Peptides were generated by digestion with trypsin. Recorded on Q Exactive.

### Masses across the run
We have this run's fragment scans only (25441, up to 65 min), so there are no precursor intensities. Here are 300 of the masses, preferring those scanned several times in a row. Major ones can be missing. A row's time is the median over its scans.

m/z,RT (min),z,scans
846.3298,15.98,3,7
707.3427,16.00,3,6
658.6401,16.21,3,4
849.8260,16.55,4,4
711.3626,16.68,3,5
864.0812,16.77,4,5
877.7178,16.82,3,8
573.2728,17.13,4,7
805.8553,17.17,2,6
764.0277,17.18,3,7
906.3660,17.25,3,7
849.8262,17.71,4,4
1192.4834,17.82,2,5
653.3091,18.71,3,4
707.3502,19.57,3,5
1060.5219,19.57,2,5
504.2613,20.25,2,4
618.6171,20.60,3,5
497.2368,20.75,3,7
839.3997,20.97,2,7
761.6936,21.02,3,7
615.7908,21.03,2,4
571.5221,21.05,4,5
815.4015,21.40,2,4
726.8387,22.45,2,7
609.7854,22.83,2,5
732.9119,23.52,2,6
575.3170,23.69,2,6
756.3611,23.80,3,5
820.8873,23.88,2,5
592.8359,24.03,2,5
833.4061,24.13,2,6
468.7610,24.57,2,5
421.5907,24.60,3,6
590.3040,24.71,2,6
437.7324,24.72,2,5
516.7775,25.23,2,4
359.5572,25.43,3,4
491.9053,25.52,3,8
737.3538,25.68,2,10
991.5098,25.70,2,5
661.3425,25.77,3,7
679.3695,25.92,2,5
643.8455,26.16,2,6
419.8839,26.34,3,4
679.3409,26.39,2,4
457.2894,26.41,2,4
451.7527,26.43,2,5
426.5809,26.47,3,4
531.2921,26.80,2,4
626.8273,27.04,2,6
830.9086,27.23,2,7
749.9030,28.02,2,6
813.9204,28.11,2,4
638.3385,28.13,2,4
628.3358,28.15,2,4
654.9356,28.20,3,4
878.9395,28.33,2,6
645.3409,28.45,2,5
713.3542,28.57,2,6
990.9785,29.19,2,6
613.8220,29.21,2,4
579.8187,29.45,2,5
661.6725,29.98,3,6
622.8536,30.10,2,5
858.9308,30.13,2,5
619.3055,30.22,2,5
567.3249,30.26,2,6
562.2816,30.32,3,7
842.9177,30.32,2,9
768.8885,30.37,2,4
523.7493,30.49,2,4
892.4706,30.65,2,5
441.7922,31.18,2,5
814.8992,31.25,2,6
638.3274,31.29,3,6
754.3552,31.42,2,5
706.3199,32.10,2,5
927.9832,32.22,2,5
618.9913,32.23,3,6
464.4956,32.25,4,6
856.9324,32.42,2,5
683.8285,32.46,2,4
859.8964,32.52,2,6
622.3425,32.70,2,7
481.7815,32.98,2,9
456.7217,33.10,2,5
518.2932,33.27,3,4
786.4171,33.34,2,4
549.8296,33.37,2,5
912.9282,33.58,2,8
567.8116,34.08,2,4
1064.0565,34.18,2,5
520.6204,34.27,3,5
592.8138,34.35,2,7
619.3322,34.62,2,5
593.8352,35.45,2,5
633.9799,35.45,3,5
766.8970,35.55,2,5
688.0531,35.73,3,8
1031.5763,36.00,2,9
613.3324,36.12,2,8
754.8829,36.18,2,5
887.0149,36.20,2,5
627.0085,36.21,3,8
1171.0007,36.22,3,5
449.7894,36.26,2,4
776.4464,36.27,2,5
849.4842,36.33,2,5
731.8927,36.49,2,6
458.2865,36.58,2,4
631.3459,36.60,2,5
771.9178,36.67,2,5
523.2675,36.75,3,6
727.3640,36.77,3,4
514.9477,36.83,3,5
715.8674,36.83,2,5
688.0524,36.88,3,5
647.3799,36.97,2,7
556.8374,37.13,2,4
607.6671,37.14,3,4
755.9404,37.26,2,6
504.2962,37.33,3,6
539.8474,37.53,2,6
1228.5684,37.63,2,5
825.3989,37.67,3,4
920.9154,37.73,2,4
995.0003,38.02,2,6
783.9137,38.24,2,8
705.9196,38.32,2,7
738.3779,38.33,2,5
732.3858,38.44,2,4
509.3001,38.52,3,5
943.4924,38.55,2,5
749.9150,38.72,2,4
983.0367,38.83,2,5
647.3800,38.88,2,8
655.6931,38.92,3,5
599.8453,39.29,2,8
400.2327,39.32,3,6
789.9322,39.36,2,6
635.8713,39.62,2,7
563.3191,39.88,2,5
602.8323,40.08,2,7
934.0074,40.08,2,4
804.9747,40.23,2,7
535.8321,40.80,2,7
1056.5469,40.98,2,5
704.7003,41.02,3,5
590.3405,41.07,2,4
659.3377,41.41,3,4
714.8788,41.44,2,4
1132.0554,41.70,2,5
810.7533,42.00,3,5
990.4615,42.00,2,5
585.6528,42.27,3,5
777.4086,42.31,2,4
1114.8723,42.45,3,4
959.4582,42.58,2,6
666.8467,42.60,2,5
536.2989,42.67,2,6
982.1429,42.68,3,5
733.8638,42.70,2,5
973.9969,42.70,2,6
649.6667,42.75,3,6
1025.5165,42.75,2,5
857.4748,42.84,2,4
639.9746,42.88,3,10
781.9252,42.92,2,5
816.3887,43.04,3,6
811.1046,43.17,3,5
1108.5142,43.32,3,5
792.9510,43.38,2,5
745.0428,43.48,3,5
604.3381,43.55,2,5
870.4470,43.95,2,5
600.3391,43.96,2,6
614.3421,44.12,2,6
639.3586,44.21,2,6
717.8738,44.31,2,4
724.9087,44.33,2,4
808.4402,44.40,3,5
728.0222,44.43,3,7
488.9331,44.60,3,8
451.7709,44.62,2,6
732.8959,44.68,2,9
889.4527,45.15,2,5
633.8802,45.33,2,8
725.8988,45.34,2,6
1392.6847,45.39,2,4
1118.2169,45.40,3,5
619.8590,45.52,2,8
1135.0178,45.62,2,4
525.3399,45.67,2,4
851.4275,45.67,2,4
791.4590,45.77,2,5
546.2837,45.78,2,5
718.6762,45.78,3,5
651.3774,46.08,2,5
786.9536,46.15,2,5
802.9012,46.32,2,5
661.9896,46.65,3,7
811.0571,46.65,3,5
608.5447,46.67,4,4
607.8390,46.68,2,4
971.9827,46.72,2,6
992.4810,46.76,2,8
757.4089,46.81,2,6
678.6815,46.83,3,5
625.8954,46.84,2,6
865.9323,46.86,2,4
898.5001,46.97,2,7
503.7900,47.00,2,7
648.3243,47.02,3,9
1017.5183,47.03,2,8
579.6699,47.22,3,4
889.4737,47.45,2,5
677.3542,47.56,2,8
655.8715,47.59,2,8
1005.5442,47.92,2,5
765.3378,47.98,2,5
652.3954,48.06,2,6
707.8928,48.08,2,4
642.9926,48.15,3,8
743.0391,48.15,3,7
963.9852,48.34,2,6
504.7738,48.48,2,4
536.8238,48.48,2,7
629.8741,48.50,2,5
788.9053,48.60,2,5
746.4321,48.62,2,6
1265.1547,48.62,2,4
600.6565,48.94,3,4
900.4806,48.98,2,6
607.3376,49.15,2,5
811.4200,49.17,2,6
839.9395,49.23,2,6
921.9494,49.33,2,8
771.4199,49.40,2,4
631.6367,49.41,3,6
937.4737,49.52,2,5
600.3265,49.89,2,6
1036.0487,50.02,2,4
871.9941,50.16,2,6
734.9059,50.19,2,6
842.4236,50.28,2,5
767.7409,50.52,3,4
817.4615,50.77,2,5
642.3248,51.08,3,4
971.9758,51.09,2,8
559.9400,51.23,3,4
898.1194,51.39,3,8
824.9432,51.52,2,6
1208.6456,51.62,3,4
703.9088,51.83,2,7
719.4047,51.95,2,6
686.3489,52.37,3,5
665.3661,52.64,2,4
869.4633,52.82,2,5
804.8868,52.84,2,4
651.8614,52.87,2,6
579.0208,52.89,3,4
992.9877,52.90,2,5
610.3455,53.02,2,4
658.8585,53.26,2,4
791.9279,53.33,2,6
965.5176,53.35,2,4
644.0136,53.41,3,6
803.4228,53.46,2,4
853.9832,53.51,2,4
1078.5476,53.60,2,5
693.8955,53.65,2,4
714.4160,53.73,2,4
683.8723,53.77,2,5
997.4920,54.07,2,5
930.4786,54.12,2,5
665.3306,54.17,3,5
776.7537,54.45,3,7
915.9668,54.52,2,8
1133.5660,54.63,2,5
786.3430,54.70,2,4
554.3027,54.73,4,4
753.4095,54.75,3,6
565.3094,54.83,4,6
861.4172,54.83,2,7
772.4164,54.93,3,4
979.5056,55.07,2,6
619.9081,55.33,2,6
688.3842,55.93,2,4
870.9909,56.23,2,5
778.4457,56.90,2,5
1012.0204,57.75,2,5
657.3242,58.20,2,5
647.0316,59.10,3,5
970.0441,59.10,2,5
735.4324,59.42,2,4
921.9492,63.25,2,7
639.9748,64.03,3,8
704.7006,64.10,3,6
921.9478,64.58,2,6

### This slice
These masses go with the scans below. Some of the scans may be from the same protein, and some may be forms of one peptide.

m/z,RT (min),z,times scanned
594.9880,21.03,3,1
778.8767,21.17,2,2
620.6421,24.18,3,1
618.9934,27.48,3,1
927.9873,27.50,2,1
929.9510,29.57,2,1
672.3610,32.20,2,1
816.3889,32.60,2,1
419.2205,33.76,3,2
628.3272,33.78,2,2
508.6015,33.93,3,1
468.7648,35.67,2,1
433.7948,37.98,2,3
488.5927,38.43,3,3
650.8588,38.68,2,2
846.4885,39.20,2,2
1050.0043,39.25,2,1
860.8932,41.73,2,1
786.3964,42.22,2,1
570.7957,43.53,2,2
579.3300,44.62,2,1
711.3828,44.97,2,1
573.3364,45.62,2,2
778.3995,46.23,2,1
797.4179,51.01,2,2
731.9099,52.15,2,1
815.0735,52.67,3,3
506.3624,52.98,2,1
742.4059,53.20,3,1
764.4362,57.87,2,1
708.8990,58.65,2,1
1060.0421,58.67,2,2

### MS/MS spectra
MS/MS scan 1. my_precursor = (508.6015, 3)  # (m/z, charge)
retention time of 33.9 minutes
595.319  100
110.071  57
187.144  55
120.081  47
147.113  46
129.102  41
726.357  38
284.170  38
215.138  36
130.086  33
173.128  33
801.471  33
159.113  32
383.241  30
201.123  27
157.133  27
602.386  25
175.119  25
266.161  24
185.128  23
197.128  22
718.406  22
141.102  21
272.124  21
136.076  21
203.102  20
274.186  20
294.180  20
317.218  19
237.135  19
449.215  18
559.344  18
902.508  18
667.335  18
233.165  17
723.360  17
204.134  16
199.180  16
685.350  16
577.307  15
Peptide candidates:
  LSVN(deam)GVNIMPDVHK (0.75)
  LSVNGVN(deam)IMPDVHK (0.15)
Peak identities under the best match:
mz,ion
147.113,y1
284.170,y2
383.241,y3
595.319,y5
726.357,y6
201.123,b2
685.350,b7
129.102,y1-18
130.086,y1-17
266.161,y2-18
577.307,y5-18
667.335,b7-18
173.128,a2
272.124,VN(deam)G internal
449.215,PDVH internal
110.071,immonium H

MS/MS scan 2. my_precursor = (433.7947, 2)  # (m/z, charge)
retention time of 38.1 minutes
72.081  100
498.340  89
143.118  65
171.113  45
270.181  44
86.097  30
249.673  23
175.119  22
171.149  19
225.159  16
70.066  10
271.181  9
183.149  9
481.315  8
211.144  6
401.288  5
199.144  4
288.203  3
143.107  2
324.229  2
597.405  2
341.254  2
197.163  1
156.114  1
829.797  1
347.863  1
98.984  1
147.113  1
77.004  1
Peptide candidates:
  GLVVPILR (0.99)
Peak identities:
mz,ion
175.119,y1
288.203,y2
401.288,y3
498.340,y4
249.673,y4^2+
597.405,y5
171.113,b2
270.181,b3
481.315,y4-17
143.118,a2
171.149,VV-28 internal
183.149,PI-28 internal
199.144,VV internal
211.144,PI internal
324.229,PIL internal
70.066,immonium P
72.081,immonium V
86.097,immonium L/I

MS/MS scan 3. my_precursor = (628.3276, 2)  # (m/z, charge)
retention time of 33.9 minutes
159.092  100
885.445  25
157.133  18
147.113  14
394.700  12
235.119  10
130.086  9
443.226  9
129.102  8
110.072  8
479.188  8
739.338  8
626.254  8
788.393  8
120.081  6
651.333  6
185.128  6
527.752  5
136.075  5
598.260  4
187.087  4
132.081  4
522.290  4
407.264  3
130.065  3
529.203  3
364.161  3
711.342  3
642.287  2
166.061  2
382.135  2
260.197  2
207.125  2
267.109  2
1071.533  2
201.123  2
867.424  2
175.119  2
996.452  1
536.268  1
Peptide candidates:
  ALWPHEDFIK (0.99)
Peak identities:
mz,ion
147.113,y1
260.197,y2
407.264,y3
522.290,y4
651.333,y5
788.393,y6
394.700,y6^2+
885.445,y7
443.226,y7^2+
1071.533,y8
536.268,y8^2+
185.128,b2
996.452,b8
129.102,y1-18
130.086,y1-17
527.752,y8-17^2+
157.133,a2
207.125,PH-28 internal
235.119,PH internal
267.109,HE internal
364.161,PHE internal
382.135,HED internal
479.188,PHED internal
529.203,HEDF internal
626.254,PHEDF internal
739.338,PHEDFI internal
110.072,immonium H
120.081,immonium F
159.092,immonium W

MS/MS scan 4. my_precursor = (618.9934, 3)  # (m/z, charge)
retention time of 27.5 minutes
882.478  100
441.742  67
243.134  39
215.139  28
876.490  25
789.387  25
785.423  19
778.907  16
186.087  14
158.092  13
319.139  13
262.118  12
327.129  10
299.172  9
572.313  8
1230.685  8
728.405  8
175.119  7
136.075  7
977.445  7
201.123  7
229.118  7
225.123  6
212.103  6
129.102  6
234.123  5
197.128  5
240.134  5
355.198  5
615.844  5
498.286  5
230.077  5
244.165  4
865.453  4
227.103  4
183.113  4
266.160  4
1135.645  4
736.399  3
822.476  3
Peptide candidates:
  NAIPNDPEKPFVTSGIR (0.90)
Peak identities:
mz,ion
175.119,y1
876.490,y8
1230.685,y11
615.844,y11^2+
778.907,y14^2+
186.087,b2
299.172,b3
158.092,a2
Further peaks fit a co-eluting peptide: ELIPGGVNSPVR (2+, m/z 619.35): b2 243.134, y5 572.313, y7 728.405, y8 785.423, y9 882.478

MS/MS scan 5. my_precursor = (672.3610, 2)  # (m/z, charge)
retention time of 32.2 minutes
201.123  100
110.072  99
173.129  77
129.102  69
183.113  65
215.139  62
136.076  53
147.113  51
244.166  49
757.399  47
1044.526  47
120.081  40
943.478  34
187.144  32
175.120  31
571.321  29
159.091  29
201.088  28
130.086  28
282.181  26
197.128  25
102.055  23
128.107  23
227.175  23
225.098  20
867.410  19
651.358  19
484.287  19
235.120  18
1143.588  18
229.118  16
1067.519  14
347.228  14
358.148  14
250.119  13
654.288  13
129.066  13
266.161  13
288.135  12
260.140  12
Peptide candidates:
  VTVTWWSHSIK (0.99)
Peak identities:
mz,ion
147.113,y1
347.228,y3
484.287,y4
571.321,y5
757.399,y6
943.478,y7
1044.526,y8
1143.588,y9
201.123,b2
129.102,y1-18
130.086,y1-17
183.113,b2-18
282.181,b3-18
173.129,a2
225.098,SH internal
260.140,TW-28 internal
288.135,TW internal
110.072,immonium H
159.091,immonium W

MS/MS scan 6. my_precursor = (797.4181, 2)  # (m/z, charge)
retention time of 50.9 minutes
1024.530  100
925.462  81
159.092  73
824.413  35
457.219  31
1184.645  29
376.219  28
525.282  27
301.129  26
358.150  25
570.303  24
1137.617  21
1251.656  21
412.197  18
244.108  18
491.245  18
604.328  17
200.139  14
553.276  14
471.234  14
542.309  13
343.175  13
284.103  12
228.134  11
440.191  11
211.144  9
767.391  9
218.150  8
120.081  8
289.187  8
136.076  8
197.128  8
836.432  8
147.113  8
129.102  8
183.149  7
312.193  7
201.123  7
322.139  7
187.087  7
Peptide candidates:
  VGWNIVTGYLDSAAK (0.99)
Peak identities:
mz,ion
147.113,y1
218.150,y2
289.187,y3
376.219,y4
491.245,y5
604.328,y6
767.391,y7
824.413,y8
925.462,y9
1024.530,y10
1137.617,y11
1251.656,y12
343.175,b3
457.219,b4
570.303,b5
200.139,y2-18
201.123,y2-17
440.191,b4-17
553.276,b5-17
129.102,a2
542.309,a5
228.134,NI internal
244.108,GW internal
301.129,WN internal
322.139,TGY internal
358.150,GWN internal
471.234,GWNI internal
136.076,immonium Y
159.092,immonium W

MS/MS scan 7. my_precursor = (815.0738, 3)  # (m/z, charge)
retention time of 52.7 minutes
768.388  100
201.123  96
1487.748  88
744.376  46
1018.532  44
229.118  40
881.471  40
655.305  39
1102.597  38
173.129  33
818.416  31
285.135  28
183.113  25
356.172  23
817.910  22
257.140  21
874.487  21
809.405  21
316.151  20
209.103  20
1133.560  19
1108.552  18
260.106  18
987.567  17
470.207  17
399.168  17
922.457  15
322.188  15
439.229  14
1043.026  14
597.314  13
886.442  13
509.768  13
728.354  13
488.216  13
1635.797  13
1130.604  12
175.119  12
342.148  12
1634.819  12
Peptide candidates:
  EVMGAIAHFPGTVDHILSEYTR (0.99)
Peak identities:
mz,ion
175.119,y1
439.229,y3
655.305,y5
768.388,y6
881.471,y7
1018.532,y8
509.768,y8^2+
1133.560,y9
1487.748,y13
744.376,y13^2+
1634.819,y14
817.910,y14^2+
886.442,y15^2+
229.118,b2
488.216,b5
342.148,b3-18
399.168,b4-18
470.207,b5-18
201.123,a2
209.103,AH internal
257.140,HF-28 internal
260.106,MGA internal
285.135,HF internal
316.151,TVD internal
322.188,IAH internal
356.172,AHF internal
818.416,y14^2+ iso1

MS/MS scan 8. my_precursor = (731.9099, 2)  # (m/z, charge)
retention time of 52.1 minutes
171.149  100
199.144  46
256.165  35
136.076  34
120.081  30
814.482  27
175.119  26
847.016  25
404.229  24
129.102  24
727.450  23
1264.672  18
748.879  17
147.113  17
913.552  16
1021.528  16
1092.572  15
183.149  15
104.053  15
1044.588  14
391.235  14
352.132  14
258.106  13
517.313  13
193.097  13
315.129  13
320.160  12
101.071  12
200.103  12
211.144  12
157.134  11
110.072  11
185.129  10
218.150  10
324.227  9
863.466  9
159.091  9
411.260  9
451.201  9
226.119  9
Peptide candidates:
  VVGYMVSPLLWAK (0.99)
Peak identities:
mz,ion
147.113,y1
218.150,y2
404.229,y3
517.313,y4
727.450,y6
814.482,y7
913.552,y8
1044.588,y9
1264.672,y11
199.144,b2
256.165,b3
129.102,y1-18
171.149,a2
183.149,PL-28 internal
211.144,PL internal
320.160,VGY internal
324.227,PLL internal
352.132,GYM internal
411.260,SPLL internal
451.201,VGYM internal
104.053,immonium M
136.076,immonium Y
159.091,immonium W

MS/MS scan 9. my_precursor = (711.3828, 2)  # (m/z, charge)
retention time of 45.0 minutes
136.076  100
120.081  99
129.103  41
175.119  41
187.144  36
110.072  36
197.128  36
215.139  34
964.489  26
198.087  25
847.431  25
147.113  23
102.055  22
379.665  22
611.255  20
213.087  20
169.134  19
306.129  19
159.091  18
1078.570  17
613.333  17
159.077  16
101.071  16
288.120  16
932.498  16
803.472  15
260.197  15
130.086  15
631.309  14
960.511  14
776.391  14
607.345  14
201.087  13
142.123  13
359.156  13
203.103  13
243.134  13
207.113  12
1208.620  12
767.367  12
Peptide candidates:
  LTEGAETLFAELK (0.90)
Peak identities:
mz,ion
147.113,y1
260.197,y2
607.345,y5
1078.570,y10
215.139,b2
129.103,y1-18
130.086,y1-17
803.472,y7-18
197.128,b2-18
187.144,a2
288.120,TEG internal
359.156,TEGA internal
102.055,immonium E
120.081,immonium F

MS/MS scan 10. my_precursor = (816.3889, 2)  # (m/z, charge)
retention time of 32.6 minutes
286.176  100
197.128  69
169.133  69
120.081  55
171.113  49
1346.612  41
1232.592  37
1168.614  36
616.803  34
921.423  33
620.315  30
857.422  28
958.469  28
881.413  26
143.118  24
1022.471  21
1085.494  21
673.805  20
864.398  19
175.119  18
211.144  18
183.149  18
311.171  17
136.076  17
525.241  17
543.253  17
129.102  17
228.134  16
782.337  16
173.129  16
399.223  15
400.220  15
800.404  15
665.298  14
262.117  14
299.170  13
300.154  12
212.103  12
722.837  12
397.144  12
Peptide candidates:
  DGSHKEQVGFFNPVA (0.90)
Peak identities:
mz,ion
286.176,y3
400.220,y4
397.144,b4
525.241,b5
782.337,b7
881.413,b8
1085.494,b10
543.253,b10^2+
1232.592,b11
1346.612,b12
673.805,b12^2+
171.113,y2-18
864.398,b8-17
921.423,b9-17
665.298,b12-17^2+
169.133,PV-28 internal
197.128,PV internal
212.103,NP internal
228.134,QV internal
262.117,FN internal
311.171,NPV internal
120.081,immonium F

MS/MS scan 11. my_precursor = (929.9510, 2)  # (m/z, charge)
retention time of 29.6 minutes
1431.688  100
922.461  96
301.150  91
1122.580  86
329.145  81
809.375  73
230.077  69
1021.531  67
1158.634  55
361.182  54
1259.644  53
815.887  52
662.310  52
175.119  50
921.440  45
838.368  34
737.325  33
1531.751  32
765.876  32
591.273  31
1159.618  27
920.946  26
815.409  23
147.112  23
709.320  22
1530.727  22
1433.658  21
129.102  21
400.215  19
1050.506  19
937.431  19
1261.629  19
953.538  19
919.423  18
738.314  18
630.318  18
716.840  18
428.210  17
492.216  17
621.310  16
Peptide candidates:
  GGDVVGDHTVLFATEGER (0.99)
Peak identities:
mz,ion
175.119,y1
361.182,y3
591.273,y5
662.310,y6
809.375,y7
922.461,y8
1021.531,y9
1122.580,y10
1259.644,y11
630.318,y11^2+
1431.688,y13
1530.727,y14
765.876,y14^2+
815.409,y15^2+
230.077,b3
329.145,b4
428.210,b5
737.325,b8
838.368,b9
937.431,b10
1050.506,b11
621.310,y11-18^2+
919.423,b10-18
301.150,a4
400.215,a5
709.320,a8
920.946,prec-18^2+
921.440,prec-17^2+

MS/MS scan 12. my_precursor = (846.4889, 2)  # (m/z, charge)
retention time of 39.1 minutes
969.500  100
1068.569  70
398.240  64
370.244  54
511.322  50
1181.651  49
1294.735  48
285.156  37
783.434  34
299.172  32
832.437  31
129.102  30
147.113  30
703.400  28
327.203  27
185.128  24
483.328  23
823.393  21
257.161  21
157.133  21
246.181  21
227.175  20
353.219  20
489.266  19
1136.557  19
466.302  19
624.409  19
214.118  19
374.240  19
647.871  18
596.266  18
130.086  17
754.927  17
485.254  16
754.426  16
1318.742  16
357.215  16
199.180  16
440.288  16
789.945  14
Peptide candidates:
  LAGGVLLVHETLDQVK (0.99)
Peak identities:
mz,ion
147.113,y1
246.181,y2
374.240,y3
489.266,y4
703.400,y6
832.437,y7
969.500,y8
485.254,y8^2+
1068.569,y9
1181.651,y10
1294.735,y11
647.871,y11^2+
754.426,y14^2+
789.945,y15^2+
185.128,b2
299.172,b4
398.240,b5
511.322,b6
624.409,b7
1318.742,b13
129.102,y1-18
130.086,y1-17
357.215,y3-17
157.133,a2
370.244,a5
483.328,a6
199.180,LL-28 internal
214.118,GGV internal
227.175,LL internal
285.156,AGGV internal
327.203,GGVL internal
754.927,y14^2+ iso1

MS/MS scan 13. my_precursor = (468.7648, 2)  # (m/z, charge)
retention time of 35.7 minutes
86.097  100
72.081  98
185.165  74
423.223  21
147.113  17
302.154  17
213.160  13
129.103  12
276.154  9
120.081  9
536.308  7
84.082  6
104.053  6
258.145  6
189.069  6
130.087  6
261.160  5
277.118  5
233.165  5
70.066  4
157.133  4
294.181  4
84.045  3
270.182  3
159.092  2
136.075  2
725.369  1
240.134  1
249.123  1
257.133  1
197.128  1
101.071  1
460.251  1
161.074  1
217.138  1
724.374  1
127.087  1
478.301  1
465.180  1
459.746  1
Peptide candidates:
  VLGMIFEK (0.99)
Peak identities:
mz,ion
147.113,y1
276.154,y2
423.223,y3
536.308,y4
724.374,y6
213.160,b2
270.182,b3
129.103,y1-18
130.087,y1-17
258.145,y2-18
185.165,a2
460.251,prec-17^2+
161.074,GM-28 internal
189.069,GM internal
233.165,IF-28 internal
249.123,FE-28 internal
261.160,IF internal
277.118,FE internal
302.154,LGM internal
72.081,immonium V
84.045,immonium E-18
84.082,immonium K-17
86.097,immonium L/I
104.053,immonium M
120.081,immonium F

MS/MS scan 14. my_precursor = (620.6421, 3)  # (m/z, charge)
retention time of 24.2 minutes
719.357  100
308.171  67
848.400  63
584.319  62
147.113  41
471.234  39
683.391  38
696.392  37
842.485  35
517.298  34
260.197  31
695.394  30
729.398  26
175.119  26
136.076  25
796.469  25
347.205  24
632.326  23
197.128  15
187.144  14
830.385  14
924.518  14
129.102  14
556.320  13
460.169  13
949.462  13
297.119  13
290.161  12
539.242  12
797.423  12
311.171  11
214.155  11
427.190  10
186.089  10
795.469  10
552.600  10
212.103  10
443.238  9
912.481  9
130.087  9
Peptide candidates:
  GLHYLVNNTESDEQLK (0.99)
Peak identities:
mz,ion
147.113,y1
260.197,y2
517.298,y4
632.326,y5
719.357,y6
848.400,y7
308.171,b3
471.234,b4
584.319,b5
683.391,b6
797.423,b7
129.102,y1-18
130.087,y1-17
830.385,y7-18
290.161,b3-18
443.238,a4
556.320,a5
460.169,SDEQ internal
136.076,immonium Y

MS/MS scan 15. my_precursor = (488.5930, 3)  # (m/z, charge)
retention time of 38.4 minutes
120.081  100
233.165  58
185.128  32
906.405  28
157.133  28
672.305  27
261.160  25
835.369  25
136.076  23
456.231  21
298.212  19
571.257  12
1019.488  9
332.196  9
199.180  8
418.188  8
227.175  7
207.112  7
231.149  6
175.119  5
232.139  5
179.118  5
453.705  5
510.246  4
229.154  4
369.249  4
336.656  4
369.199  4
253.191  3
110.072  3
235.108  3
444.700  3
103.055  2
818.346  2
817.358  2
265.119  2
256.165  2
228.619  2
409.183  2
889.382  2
Peptide candidates:
  FLALLAYTDSHGR (0.99)
Peak identities:
mz,ion
175.119,y1
232.139,y2
369.199,y3
456.231,y4
228.619,y4^2+
571.257,y5
672.305,y6
336.656,y6^2+
835.369,y7
418.188,y7^2+
906.405,y8
453.705,y8^2+
1019.488,y9
510.246,y9^2+
261.160,b2
332.196,b3
817.358,y7-18
818.346,y7-17
409.183,y7-18^2+
889.382,y8-17
444.700,y8-18^2+
233.165,a2
157.133,LA-28 internal
185.128,LA internal
199.180,LL-28 internal
207.112,AY-28 internal
227.175,LL internal
235.108,AY internal
265.119,YT internal
298.212,LAL internal
369.249,ALLA internal
110.072,immonium H
120.081,immonium F
136.076,immonium Y

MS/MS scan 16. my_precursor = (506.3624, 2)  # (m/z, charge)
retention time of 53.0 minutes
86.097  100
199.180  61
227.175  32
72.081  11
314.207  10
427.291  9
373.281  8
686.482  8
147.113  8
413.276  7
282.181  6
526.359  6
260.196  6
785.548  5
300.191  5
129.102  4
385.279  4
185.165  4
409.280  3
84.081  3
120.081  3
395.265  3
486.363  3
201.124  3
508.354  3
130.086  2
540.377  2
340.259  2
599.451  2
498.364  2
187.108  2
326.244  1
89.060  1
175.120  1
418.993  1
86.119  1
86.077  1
Peptide candidates:
  LLVSLILIK (0.99)
Peak identities:
mz,ion
147.113,y1
260.196,y2
373.281,y3
486.363,y4
599.451,y5
686.482,y6
785.548,y7
227.175,b2
326.244,b3
413.276,b4
526.359,b5
129.102,y1-18
130.086,y1-17
395.265,b4-18
508.354,b5-18
199.180,a2
385.279,a4
498.364,a5
187.108,VS internal
201.124,SL internal
282.181,LVS-18 internal
300.191,LVS internal
314.207,SLI internal
340.259,LIL internal
427.291,SLIL internal
72.081,immonium V
84.081,immonium K-17
86.097,immonium L/I

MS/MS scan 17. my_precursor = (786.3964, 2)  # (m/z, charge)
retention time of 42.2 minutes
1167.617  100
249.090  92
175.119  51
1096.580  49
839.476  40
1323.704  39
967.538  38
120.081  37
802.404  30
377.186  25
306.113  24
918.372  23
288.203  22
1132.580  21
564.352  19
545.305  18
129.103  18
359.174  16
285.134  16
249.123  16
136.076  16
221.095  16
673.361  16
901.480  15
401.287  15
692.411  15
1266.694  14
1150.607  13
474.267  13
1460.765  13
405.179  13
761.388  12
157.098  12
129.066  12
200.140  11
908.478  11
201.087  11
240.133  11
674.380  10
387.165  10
Peptide candidates:
  M(ox)TGVAEQFQYILR (0.99)
Peak identities:
mz,ion
175.119,y1
288.203,y2
401.287,y3
564.352,y4
692.411,y5
839.476,y6
967.538,y7
1096.580,y8
1167.617,y9
1266.694,y10
1323.704,y11
249.090,b2
306.113,b3
405.179,b4
221.095,a2
377.186,a4
129.103,GV-28 internal
157.098,GV internal
201.087,AE internal
120.081,immonium F
136.076,immonium Y

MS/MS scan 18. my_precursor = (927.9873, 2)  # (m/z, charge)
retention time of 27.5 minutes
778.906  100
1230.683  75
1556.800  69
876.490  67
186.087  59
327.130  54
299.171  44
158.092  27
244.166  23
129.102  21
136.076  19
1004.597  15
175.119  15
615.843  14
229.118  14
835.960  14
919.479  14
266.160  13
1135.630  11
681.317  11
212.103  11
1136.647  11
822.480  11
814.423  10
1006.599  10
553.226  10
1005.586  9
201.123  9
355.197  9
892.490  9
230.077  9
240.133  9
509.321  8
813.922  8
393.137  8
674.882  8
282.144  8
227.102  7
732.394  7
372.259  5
Same neutral mass as scan 4, in a different charge state and at about the same time. Recurring here: that scan's b2, b3, y1, y8, y11, y11^2+ and y14^2+.
Peptide candidates:
  NAIPNDPEKPFVTSGIR (0.90)
Peak identities:
mz,ion
175.119,y1
876.490,y8
1230.683,y11
615.843,y11^2+
1556.800,y14
778.906,y14^2+
186.087,b2
299.171,b3
282.144,b3-17
158.092,a2
919.479,prec-17^2+
201.123,VT internal
212.103,PN internal
227.102,PE internal
230.077,ND internal
327.130,PND internal
355.197,PEK internal
553.226,PNDPE internal
681.317,PNDPEK internal

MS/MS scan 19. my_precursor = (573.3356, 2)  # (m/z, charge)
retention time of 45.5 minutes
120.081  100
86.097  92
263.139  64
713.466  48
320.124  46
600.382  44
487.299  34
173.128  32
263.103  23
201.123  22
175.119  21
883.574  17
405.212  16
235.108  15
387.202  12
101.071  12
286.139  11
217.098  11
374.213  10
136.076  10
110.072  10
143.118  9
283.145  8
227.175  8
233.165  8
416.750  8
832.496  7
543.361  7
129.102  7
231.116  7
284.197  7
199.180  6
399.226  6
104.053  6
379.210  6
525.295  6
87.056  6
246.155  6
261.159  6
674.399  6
Peptide candidates:
  FDGLLILQAR (0.99)
Peak identities:
mz,ion
175.119,y1
246.155,y2
374.213,y3
487.299,y4
600.382,y5
713.466,y6
883.574,y8
263.103,b2
320.124,b3
235.108,a2
199.180,LL-28 internal
227.175,LL internal
284.197,GLL internal
286.139,DGL internal
399.226,DGLL internal
86.097,immonium L/I
101.071,immonium Q
120.081,immonium F

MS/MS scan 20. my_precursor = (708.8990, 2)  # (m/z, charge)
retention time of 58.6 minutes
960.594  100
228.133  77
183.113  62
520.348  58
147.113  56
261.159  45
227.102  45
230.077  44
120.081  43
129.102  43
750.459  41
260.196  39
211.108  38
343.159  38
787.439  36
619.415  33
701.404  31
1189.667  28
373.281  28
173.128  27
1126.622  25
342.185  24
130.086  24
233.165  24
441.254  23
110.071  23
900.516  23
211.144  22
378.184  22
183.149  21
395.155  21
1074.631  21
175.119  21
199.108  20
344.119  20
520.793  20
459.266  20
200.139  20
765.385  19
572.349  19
Peptide candidates:
  LNDNPLMVFLLK (0.99)
Peak identities:
mz,ion
147.113,y1
260.196,y2
373.281,y3
520.348,y4
619.415,y5
750.459,y6
960.594,y8
1074.631,y9
1189.667,y10
228.133,b2
343.159,b3
129.102,y1-18
130.086,y1-17
211.108,b2-17
200.139,a2
183.149,PL-28 internal
211.144,PL internal
230.077,ND internal
233.165,FL-28 internal
261.159,FL internal
342.185,PLM internal
344.119,NDN internal
378.184,MVF internal
441.254,PLMV internal
701.404,PLMVFL internal
120.081,immonium F

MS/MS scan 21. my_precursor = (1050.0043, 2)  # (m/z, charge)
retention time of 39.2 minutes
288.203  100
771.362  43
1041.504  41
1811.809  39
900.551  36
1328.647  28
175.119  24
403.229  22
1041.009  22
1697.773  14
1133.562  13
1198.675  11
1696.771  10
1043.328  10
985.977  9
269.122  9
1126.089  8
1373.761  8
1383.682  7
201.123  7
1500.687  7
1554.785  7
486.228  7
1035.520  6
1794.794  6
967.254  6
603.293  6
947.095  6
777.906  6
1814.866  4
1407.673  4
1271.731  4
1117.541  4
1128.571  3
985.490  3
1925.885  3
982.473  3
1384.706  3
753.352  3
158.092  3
Peptide candidates: no peptide assigned

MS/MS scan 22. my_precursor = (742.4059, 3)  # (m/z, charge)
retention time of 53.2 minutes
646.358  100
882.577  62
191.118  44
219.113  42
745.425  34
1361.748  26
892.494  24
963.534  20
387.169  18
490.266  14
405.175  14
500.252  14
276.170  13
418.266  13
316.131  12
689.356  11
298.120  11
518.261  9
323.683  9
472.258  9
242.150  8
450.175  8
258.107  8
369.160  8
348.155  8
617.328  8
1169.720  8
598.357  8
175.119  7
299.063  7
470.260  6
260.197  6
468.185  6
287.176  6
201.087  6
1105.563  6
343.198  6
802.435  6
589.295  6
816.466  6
Peptide candidates: unassigned

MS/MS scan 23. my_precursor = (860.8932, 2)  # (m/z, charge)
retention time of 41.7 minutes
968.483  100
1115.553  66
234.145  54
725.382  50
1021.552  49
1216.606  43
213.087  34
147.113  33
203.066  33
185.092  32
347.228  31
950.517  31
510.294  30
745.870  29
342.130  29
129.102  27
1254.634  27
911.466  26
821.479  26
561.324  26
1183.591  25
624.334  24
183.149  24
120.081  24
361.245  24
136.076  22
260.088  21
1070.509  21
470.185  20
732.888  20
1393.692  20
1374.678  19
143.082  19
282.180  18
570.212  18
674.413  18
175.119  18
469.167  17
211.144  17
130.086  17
Peptide candidates:
  SDGSGTTFGWTNYLSK (0.99)
Peak identities:
mz,ion
147.113,y1
234.145,y2
347.228,y3
510.294,y4
624.334,y5
725.382,y6
911.466,y7
968.483,y8
1115.553,y9
1216.606,y10
1374.678,y12
203.066,b2
260.088,b3
129.102,y1-18
130.086,y1-17
120.081,immonium F
136.076,immonium Y

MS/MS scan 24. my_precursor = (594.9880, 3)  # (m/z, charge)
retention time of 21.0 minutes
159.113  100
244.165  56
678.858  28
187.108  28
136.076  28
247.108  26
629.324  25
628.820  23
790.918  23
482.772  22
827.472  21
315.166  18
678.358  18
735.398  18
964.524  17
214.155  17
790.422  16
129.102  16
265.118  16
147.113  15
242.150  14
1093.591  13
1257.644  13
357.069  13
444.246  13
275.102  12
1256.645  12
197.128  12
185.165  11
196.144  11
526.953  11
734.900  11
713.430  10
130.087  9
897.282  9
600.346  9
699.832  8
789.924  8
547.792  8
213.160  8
Peptide candidates:
  SVQIVYEHNLRPAEK (0.99)
Peak identities:
mz,ion
147.113,y1
444.246,y4
600.346,y5
713.430,y6
827.472,y7
964.524,y8
482.772,y8^2+
1256.645,y10
628.820,y10^2+
678.358,y11^2+
734.900,y12^2+
187.108,b2
315.166,b3
129.102,y1-18
130.087,y1-17
789.924,y13-18^2+
790.422,y13-17^2+
159.113,a2
185.165,IV-28 internal
213.160,IV internal
214.155,QI-28 internal
242.150,QI internal
136.076,immonium Y
629.324,y10^2+ iso1
678.858,y11^2+ iso1
735.398,y12^2+ iso1
790.918,y13-17^2+ iso1
1257.644,y10 iso1

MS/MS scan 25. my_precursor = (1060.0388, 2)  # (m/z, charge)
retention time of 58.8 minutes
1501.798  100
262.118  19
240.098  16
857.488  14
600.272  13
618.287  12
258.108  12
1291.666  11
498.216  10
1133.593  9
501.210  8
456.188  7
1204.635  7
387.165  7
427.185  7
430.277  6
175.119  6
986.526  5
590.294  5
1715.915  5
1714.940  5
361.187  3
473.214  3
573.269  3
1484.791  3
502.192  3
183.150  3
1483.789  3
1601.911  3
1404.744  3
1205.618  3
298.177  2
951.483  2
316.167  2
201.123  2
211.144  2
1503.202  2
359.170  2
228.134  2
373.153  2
Peptide candidates:
  EQFNVPLSAFEGIQEALAR (0.90)
Peak identities:
mz,ion
175.119,y1
430.277,y4
857.488,y8
986.526,y9
1133.593,y10
1204.635,y11
1291.666,y12
1404.744,y13
1501.798,y14
258.108,b2
618.287,b5
1483.789,y14-18
240.098,b2-18
387.165,b3-18
501.210,b4-18
502.192,b4-17
600.272,b5-18
590.294,a5
183.150,PL-28 internal
201.123,LS internal
211.144,PL internal
262.118,FN internal
298.177,PLS internal
361.187,FNV internal
1484.791,y14-18 iso1

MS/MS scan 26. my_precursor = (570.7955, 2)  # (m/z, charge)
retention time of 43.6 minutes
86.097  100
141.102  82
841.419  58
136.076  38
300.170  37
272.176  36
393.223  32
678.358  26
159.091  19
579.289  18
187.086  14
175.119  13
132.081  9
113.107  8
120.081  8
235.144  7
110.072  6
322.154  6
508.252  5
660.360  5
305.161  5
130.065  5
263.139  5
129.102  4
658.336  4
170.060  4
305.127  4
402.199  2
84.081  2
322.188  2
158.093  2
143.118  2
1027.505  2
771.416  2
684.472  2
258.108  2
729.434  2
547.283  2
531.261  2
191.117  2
Peptide candidates:
  IWYVADAFR (0.99)
Peak identities:
mz,ion
175.119,y1
322.188,y2
393.223,y3
508.252,y4
579.289,y5
678.358,y6
841.419,y7
1027.505,y8
300.170,b2
158.093,y1-17
305.161,y2-17
272.176,a2
235.144,YV-28 internal
258.108,ADA internal
263.139,YV internal
86.097,immonium L/I
120.081,immonium F
136.076,immonium Y
159.091,immonium W

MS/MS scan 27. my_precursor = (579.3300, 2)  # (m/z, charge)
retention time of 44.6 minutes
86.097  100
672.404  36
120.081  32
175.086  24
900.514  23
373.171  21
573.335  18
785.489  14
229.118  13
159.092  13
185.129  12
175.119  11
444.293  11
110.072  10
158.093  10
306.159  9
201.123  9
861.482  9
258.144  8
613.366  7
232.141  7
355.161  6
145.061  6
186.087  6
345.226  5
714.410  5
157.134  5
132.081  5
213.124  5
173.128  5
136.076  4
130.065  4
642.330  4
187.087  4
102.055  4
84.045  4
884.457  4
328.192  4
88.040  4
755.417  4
Peptide candidates:
  SGIDIVEVLGR (0.99)
Peak identities:
mz,ion
175.119,y1
232.141,y2
345.226,y3
444.293,y4
573.335,y5
672.404,y6
785.489,y7
900.514,y8
145.061,b2
258.144,b3
373.171,b4
158.093,y1-17
355.161,b4-18
201.123,ID-28 internal
229.118,ID internal
84.045,immonium E-18
86.097,immonium L/I
88.040,immonium D
102.055,immonium E

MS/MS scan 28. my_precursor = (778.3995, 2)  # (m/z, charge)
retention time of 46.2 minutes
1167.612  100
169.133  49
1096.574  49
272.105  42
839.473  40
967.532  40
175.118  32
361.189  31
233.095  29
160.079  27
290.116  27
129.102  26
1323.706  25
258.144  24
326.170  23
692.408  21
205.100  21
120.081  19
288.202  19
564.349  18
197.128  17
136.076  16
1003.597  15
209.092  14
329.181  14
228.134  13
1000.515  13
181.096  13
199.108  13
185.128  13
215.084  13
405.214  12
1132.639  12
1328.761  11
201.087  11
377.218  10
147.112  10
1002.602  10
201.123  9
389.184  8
Relative to scan 17, the neutral mass is about 15.99 Da lighter. Recurring here: that scan's y2, y4, y5, y6, y7, y8, y9 and y11. Moved by the same mass: that scan's b2 to 233.095, b3 to 290.116, b4 to 389.184.
Peptide candidates:
  MTGVAEQFQYILR (0.99)
Peak identities:
mz,ion
175.118,y1
288.202,y2
564.349,y4
692.408,y5
839.473,y6
967.532,y7
1096.574,y8
1167.612,y9
1323.706,y11
233.095,b2
290.116,b3
389.184,b4
215.084,b2-18
272.105,b3-18
205.100,a2
361.189,a4
201.087,AE internal
228.134,GVA internal
258.144,TGV internal
329.181,TGVA internal
405.214,QYI internal
120.081,immonium F
136.076,immonium Y

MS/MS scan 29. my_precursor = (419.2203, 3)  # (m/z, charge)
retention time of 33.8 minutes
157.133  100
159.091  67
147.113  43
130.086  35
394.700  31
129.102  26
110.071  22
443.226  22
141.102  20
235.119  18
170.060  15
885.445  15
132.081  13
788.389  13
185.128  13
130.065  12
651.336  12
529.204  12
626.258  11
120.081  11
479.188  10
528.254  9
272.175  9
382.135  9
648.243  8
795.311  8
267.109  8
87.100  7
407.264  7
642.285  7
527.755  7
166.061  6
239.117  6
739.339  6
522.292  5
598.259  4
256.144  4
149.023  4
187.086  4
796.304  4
Same neutral mass as scan 3, at another charge and at about the same time. The peaks in common include scan 3's y1, y3, y4, y5, y6, y6^2+, y7 and y7^2+.
Peptide candidates:
  ALWPHEDFIK (0.99)
Peak identities:
mz,ion
147.113,y1
407.264,y3
522.292,y4
651.336,y5
788.389,y6
394.700,y6^2+
885.445,y7
443.226,y7^2+
185.128,b2
129.102,y1-18
130.086,y1-17
527.755,y8-17^2+
157.133,a2
235.119,PH internal
267.109,HE internal
382.135,HED internal
479.188,PHED internal
529.204,HEDF internal
626.258,PHEDF internal
739.339,PHEDFI internal
110.071,immonium H
120.081,immonium F
159.091,immonium W

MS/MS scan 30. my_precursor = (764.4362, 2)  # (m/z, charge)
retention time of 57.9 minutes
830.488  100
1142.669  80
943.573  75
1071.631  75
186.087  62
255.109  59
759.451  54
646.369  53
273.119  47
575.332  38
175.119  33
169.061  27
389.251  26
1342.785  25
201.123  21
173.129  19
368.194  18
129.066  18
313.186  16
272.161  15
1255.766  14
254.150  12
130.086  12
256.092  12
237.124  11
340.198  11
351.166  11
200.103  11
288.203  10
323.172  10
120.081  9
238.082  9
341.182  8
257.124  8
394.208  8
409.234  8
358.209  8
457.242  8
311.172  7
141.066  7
Peptide candidates:
  GQSLAQLALAWTLR (0.99)
Peak identities:
mz,ion
175.119,y1
288.203,y2
389.251,y3
575.332,y4
646.369,y5
759.451,y6
830.488,y7
943.573,y8
1071.631,y9
1142.669,y10
1342.785,y12
186.087,b2
273.119,b3
457.242,b5
169.061,b2-17
255.109,b3-18
256.092,b3-17
368.194,b4-18
173.129,SL-28 internal
200.103,AQ internal
201.123,SL internal
254.150,SLA-18 internal
272.161,SLA internal
313.186,LAQ internal

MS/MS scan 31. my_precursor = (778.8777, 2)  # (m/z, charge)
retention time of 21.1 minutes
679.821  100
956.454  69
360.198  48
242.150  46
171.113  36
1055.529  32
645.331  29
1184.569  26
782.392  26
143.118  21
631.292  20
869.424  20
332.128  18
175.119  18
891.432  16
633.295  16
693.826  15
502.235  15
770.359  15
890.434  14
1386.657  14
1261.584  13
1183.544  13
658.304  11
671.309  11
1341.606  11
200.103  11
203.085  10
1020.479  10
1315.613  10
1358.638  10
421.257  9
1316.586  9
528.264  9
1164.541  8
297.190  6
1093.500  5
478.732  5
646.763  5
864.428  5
Peptide candidates:
  AVAMEVSSHGLDQGR (0.99)
Peak identities:
mz,ion
175.119,y1
360.198,y3
645.331,y6
782.392,y7
869.424,y8
956.454,y9
478.732,y9^2+
1055.529,y10
528.264,y10^2+
1184.569,y11
1315.613,y12
658.304,y12^2+
1386.657,y13
693.826,y13^2+
171.113,b2
242.150,b3
502.235,b5
143.118,a2
770.359,prec-17^2+
203.085,AM internal
332.128,AME internal

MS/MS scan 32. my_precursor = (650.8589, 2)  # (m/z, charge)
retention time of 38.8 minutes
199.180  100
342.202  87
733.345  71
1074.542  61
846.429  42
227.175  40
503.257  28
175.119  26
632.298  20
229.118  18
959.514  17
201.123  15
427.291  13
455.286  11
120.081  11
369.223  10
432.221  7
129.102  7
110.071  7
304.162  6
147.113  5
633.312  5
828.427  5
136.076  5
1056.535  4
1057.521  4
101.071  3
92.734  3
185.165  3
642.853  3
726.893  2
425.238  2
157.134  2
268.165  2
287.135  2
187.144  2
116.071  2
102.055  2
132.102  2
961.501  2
Peptide candidates:
  LIDLLTEAQER (0.99)
Peak identities:
mz,ion
175.119,y1
304.162,y2
432.221,y3
503.257,y4
632.298,y5
733.345,y6
846.429,y7
959.514,y8
1074.542,y9
227.175,b2
342.202,b3
455.286,b4
287.135,y2-17
828.427,y7-18
1056.535,y9-18
1057.521,y9-17
199.180,a2
427.291,a4
201.123,ID-28 internal
229.118,ID internal
101.071,immonium Q
102.055,immonium E

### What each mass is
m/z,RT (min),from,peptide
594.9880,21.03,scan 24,SVQIVYEHNLRPAEK
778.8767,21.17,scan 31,AVAMEVSSHGLDQGR
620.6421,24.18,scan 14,GLHYLVNNTESDEQLK
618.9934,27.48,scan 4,NAIPNDPEKPFVTSGIR
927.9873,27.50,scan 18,NAIPNDPEKPFVTSGIR
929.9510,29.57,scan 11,GGDVVGDHTVLFATEGER
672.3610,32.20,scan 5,VTVTWWSHSIK
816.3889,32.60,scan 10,DGSHKEQVGFFNPVA
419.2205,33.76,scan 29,ALWPHEDFIK
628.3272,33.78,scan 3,ALWPHEDFIK
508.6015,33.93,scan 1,LSVN(deam)GVNIMPDVHK (uncertain)
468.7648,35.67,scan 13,VLGMIFEK
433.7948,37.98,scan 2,GLVVPILR
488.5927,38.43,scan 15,FLALLAYTDSHGR
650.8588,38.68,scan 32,LIDLLTEAQER
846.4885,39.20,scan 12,LAGGVLLVHETLDQVK
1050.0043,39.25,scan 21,no label
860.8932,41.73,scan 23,SDGSGTTFGWTNYLSK
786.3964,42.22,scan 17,M(ox)TGVAEQFQYILR
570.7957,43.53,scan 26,IWYVADAFR
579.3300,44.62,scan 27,SGIDIVEVLGR
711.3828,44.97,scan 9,LTEGAETLFAELK
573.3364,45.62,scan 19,FDGLLILQAR
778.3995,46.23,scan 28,MTGVAEQFQYILR
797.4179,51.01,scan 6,VGWNIVTGYLDSAAK
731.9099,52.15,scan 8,VVGYMVSPLLWAK
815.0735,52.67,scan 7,EVMGAIAHFPGTVDHILSEYTR
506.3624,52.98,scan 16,LLVSLILIK
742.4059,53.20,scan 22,no label
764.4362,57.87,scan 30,GQSLAQLALAWTLR
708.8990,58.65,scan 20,LNDNPLMVFLLK
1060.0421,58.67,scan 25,EQFNVPLSAFEGIQEALAR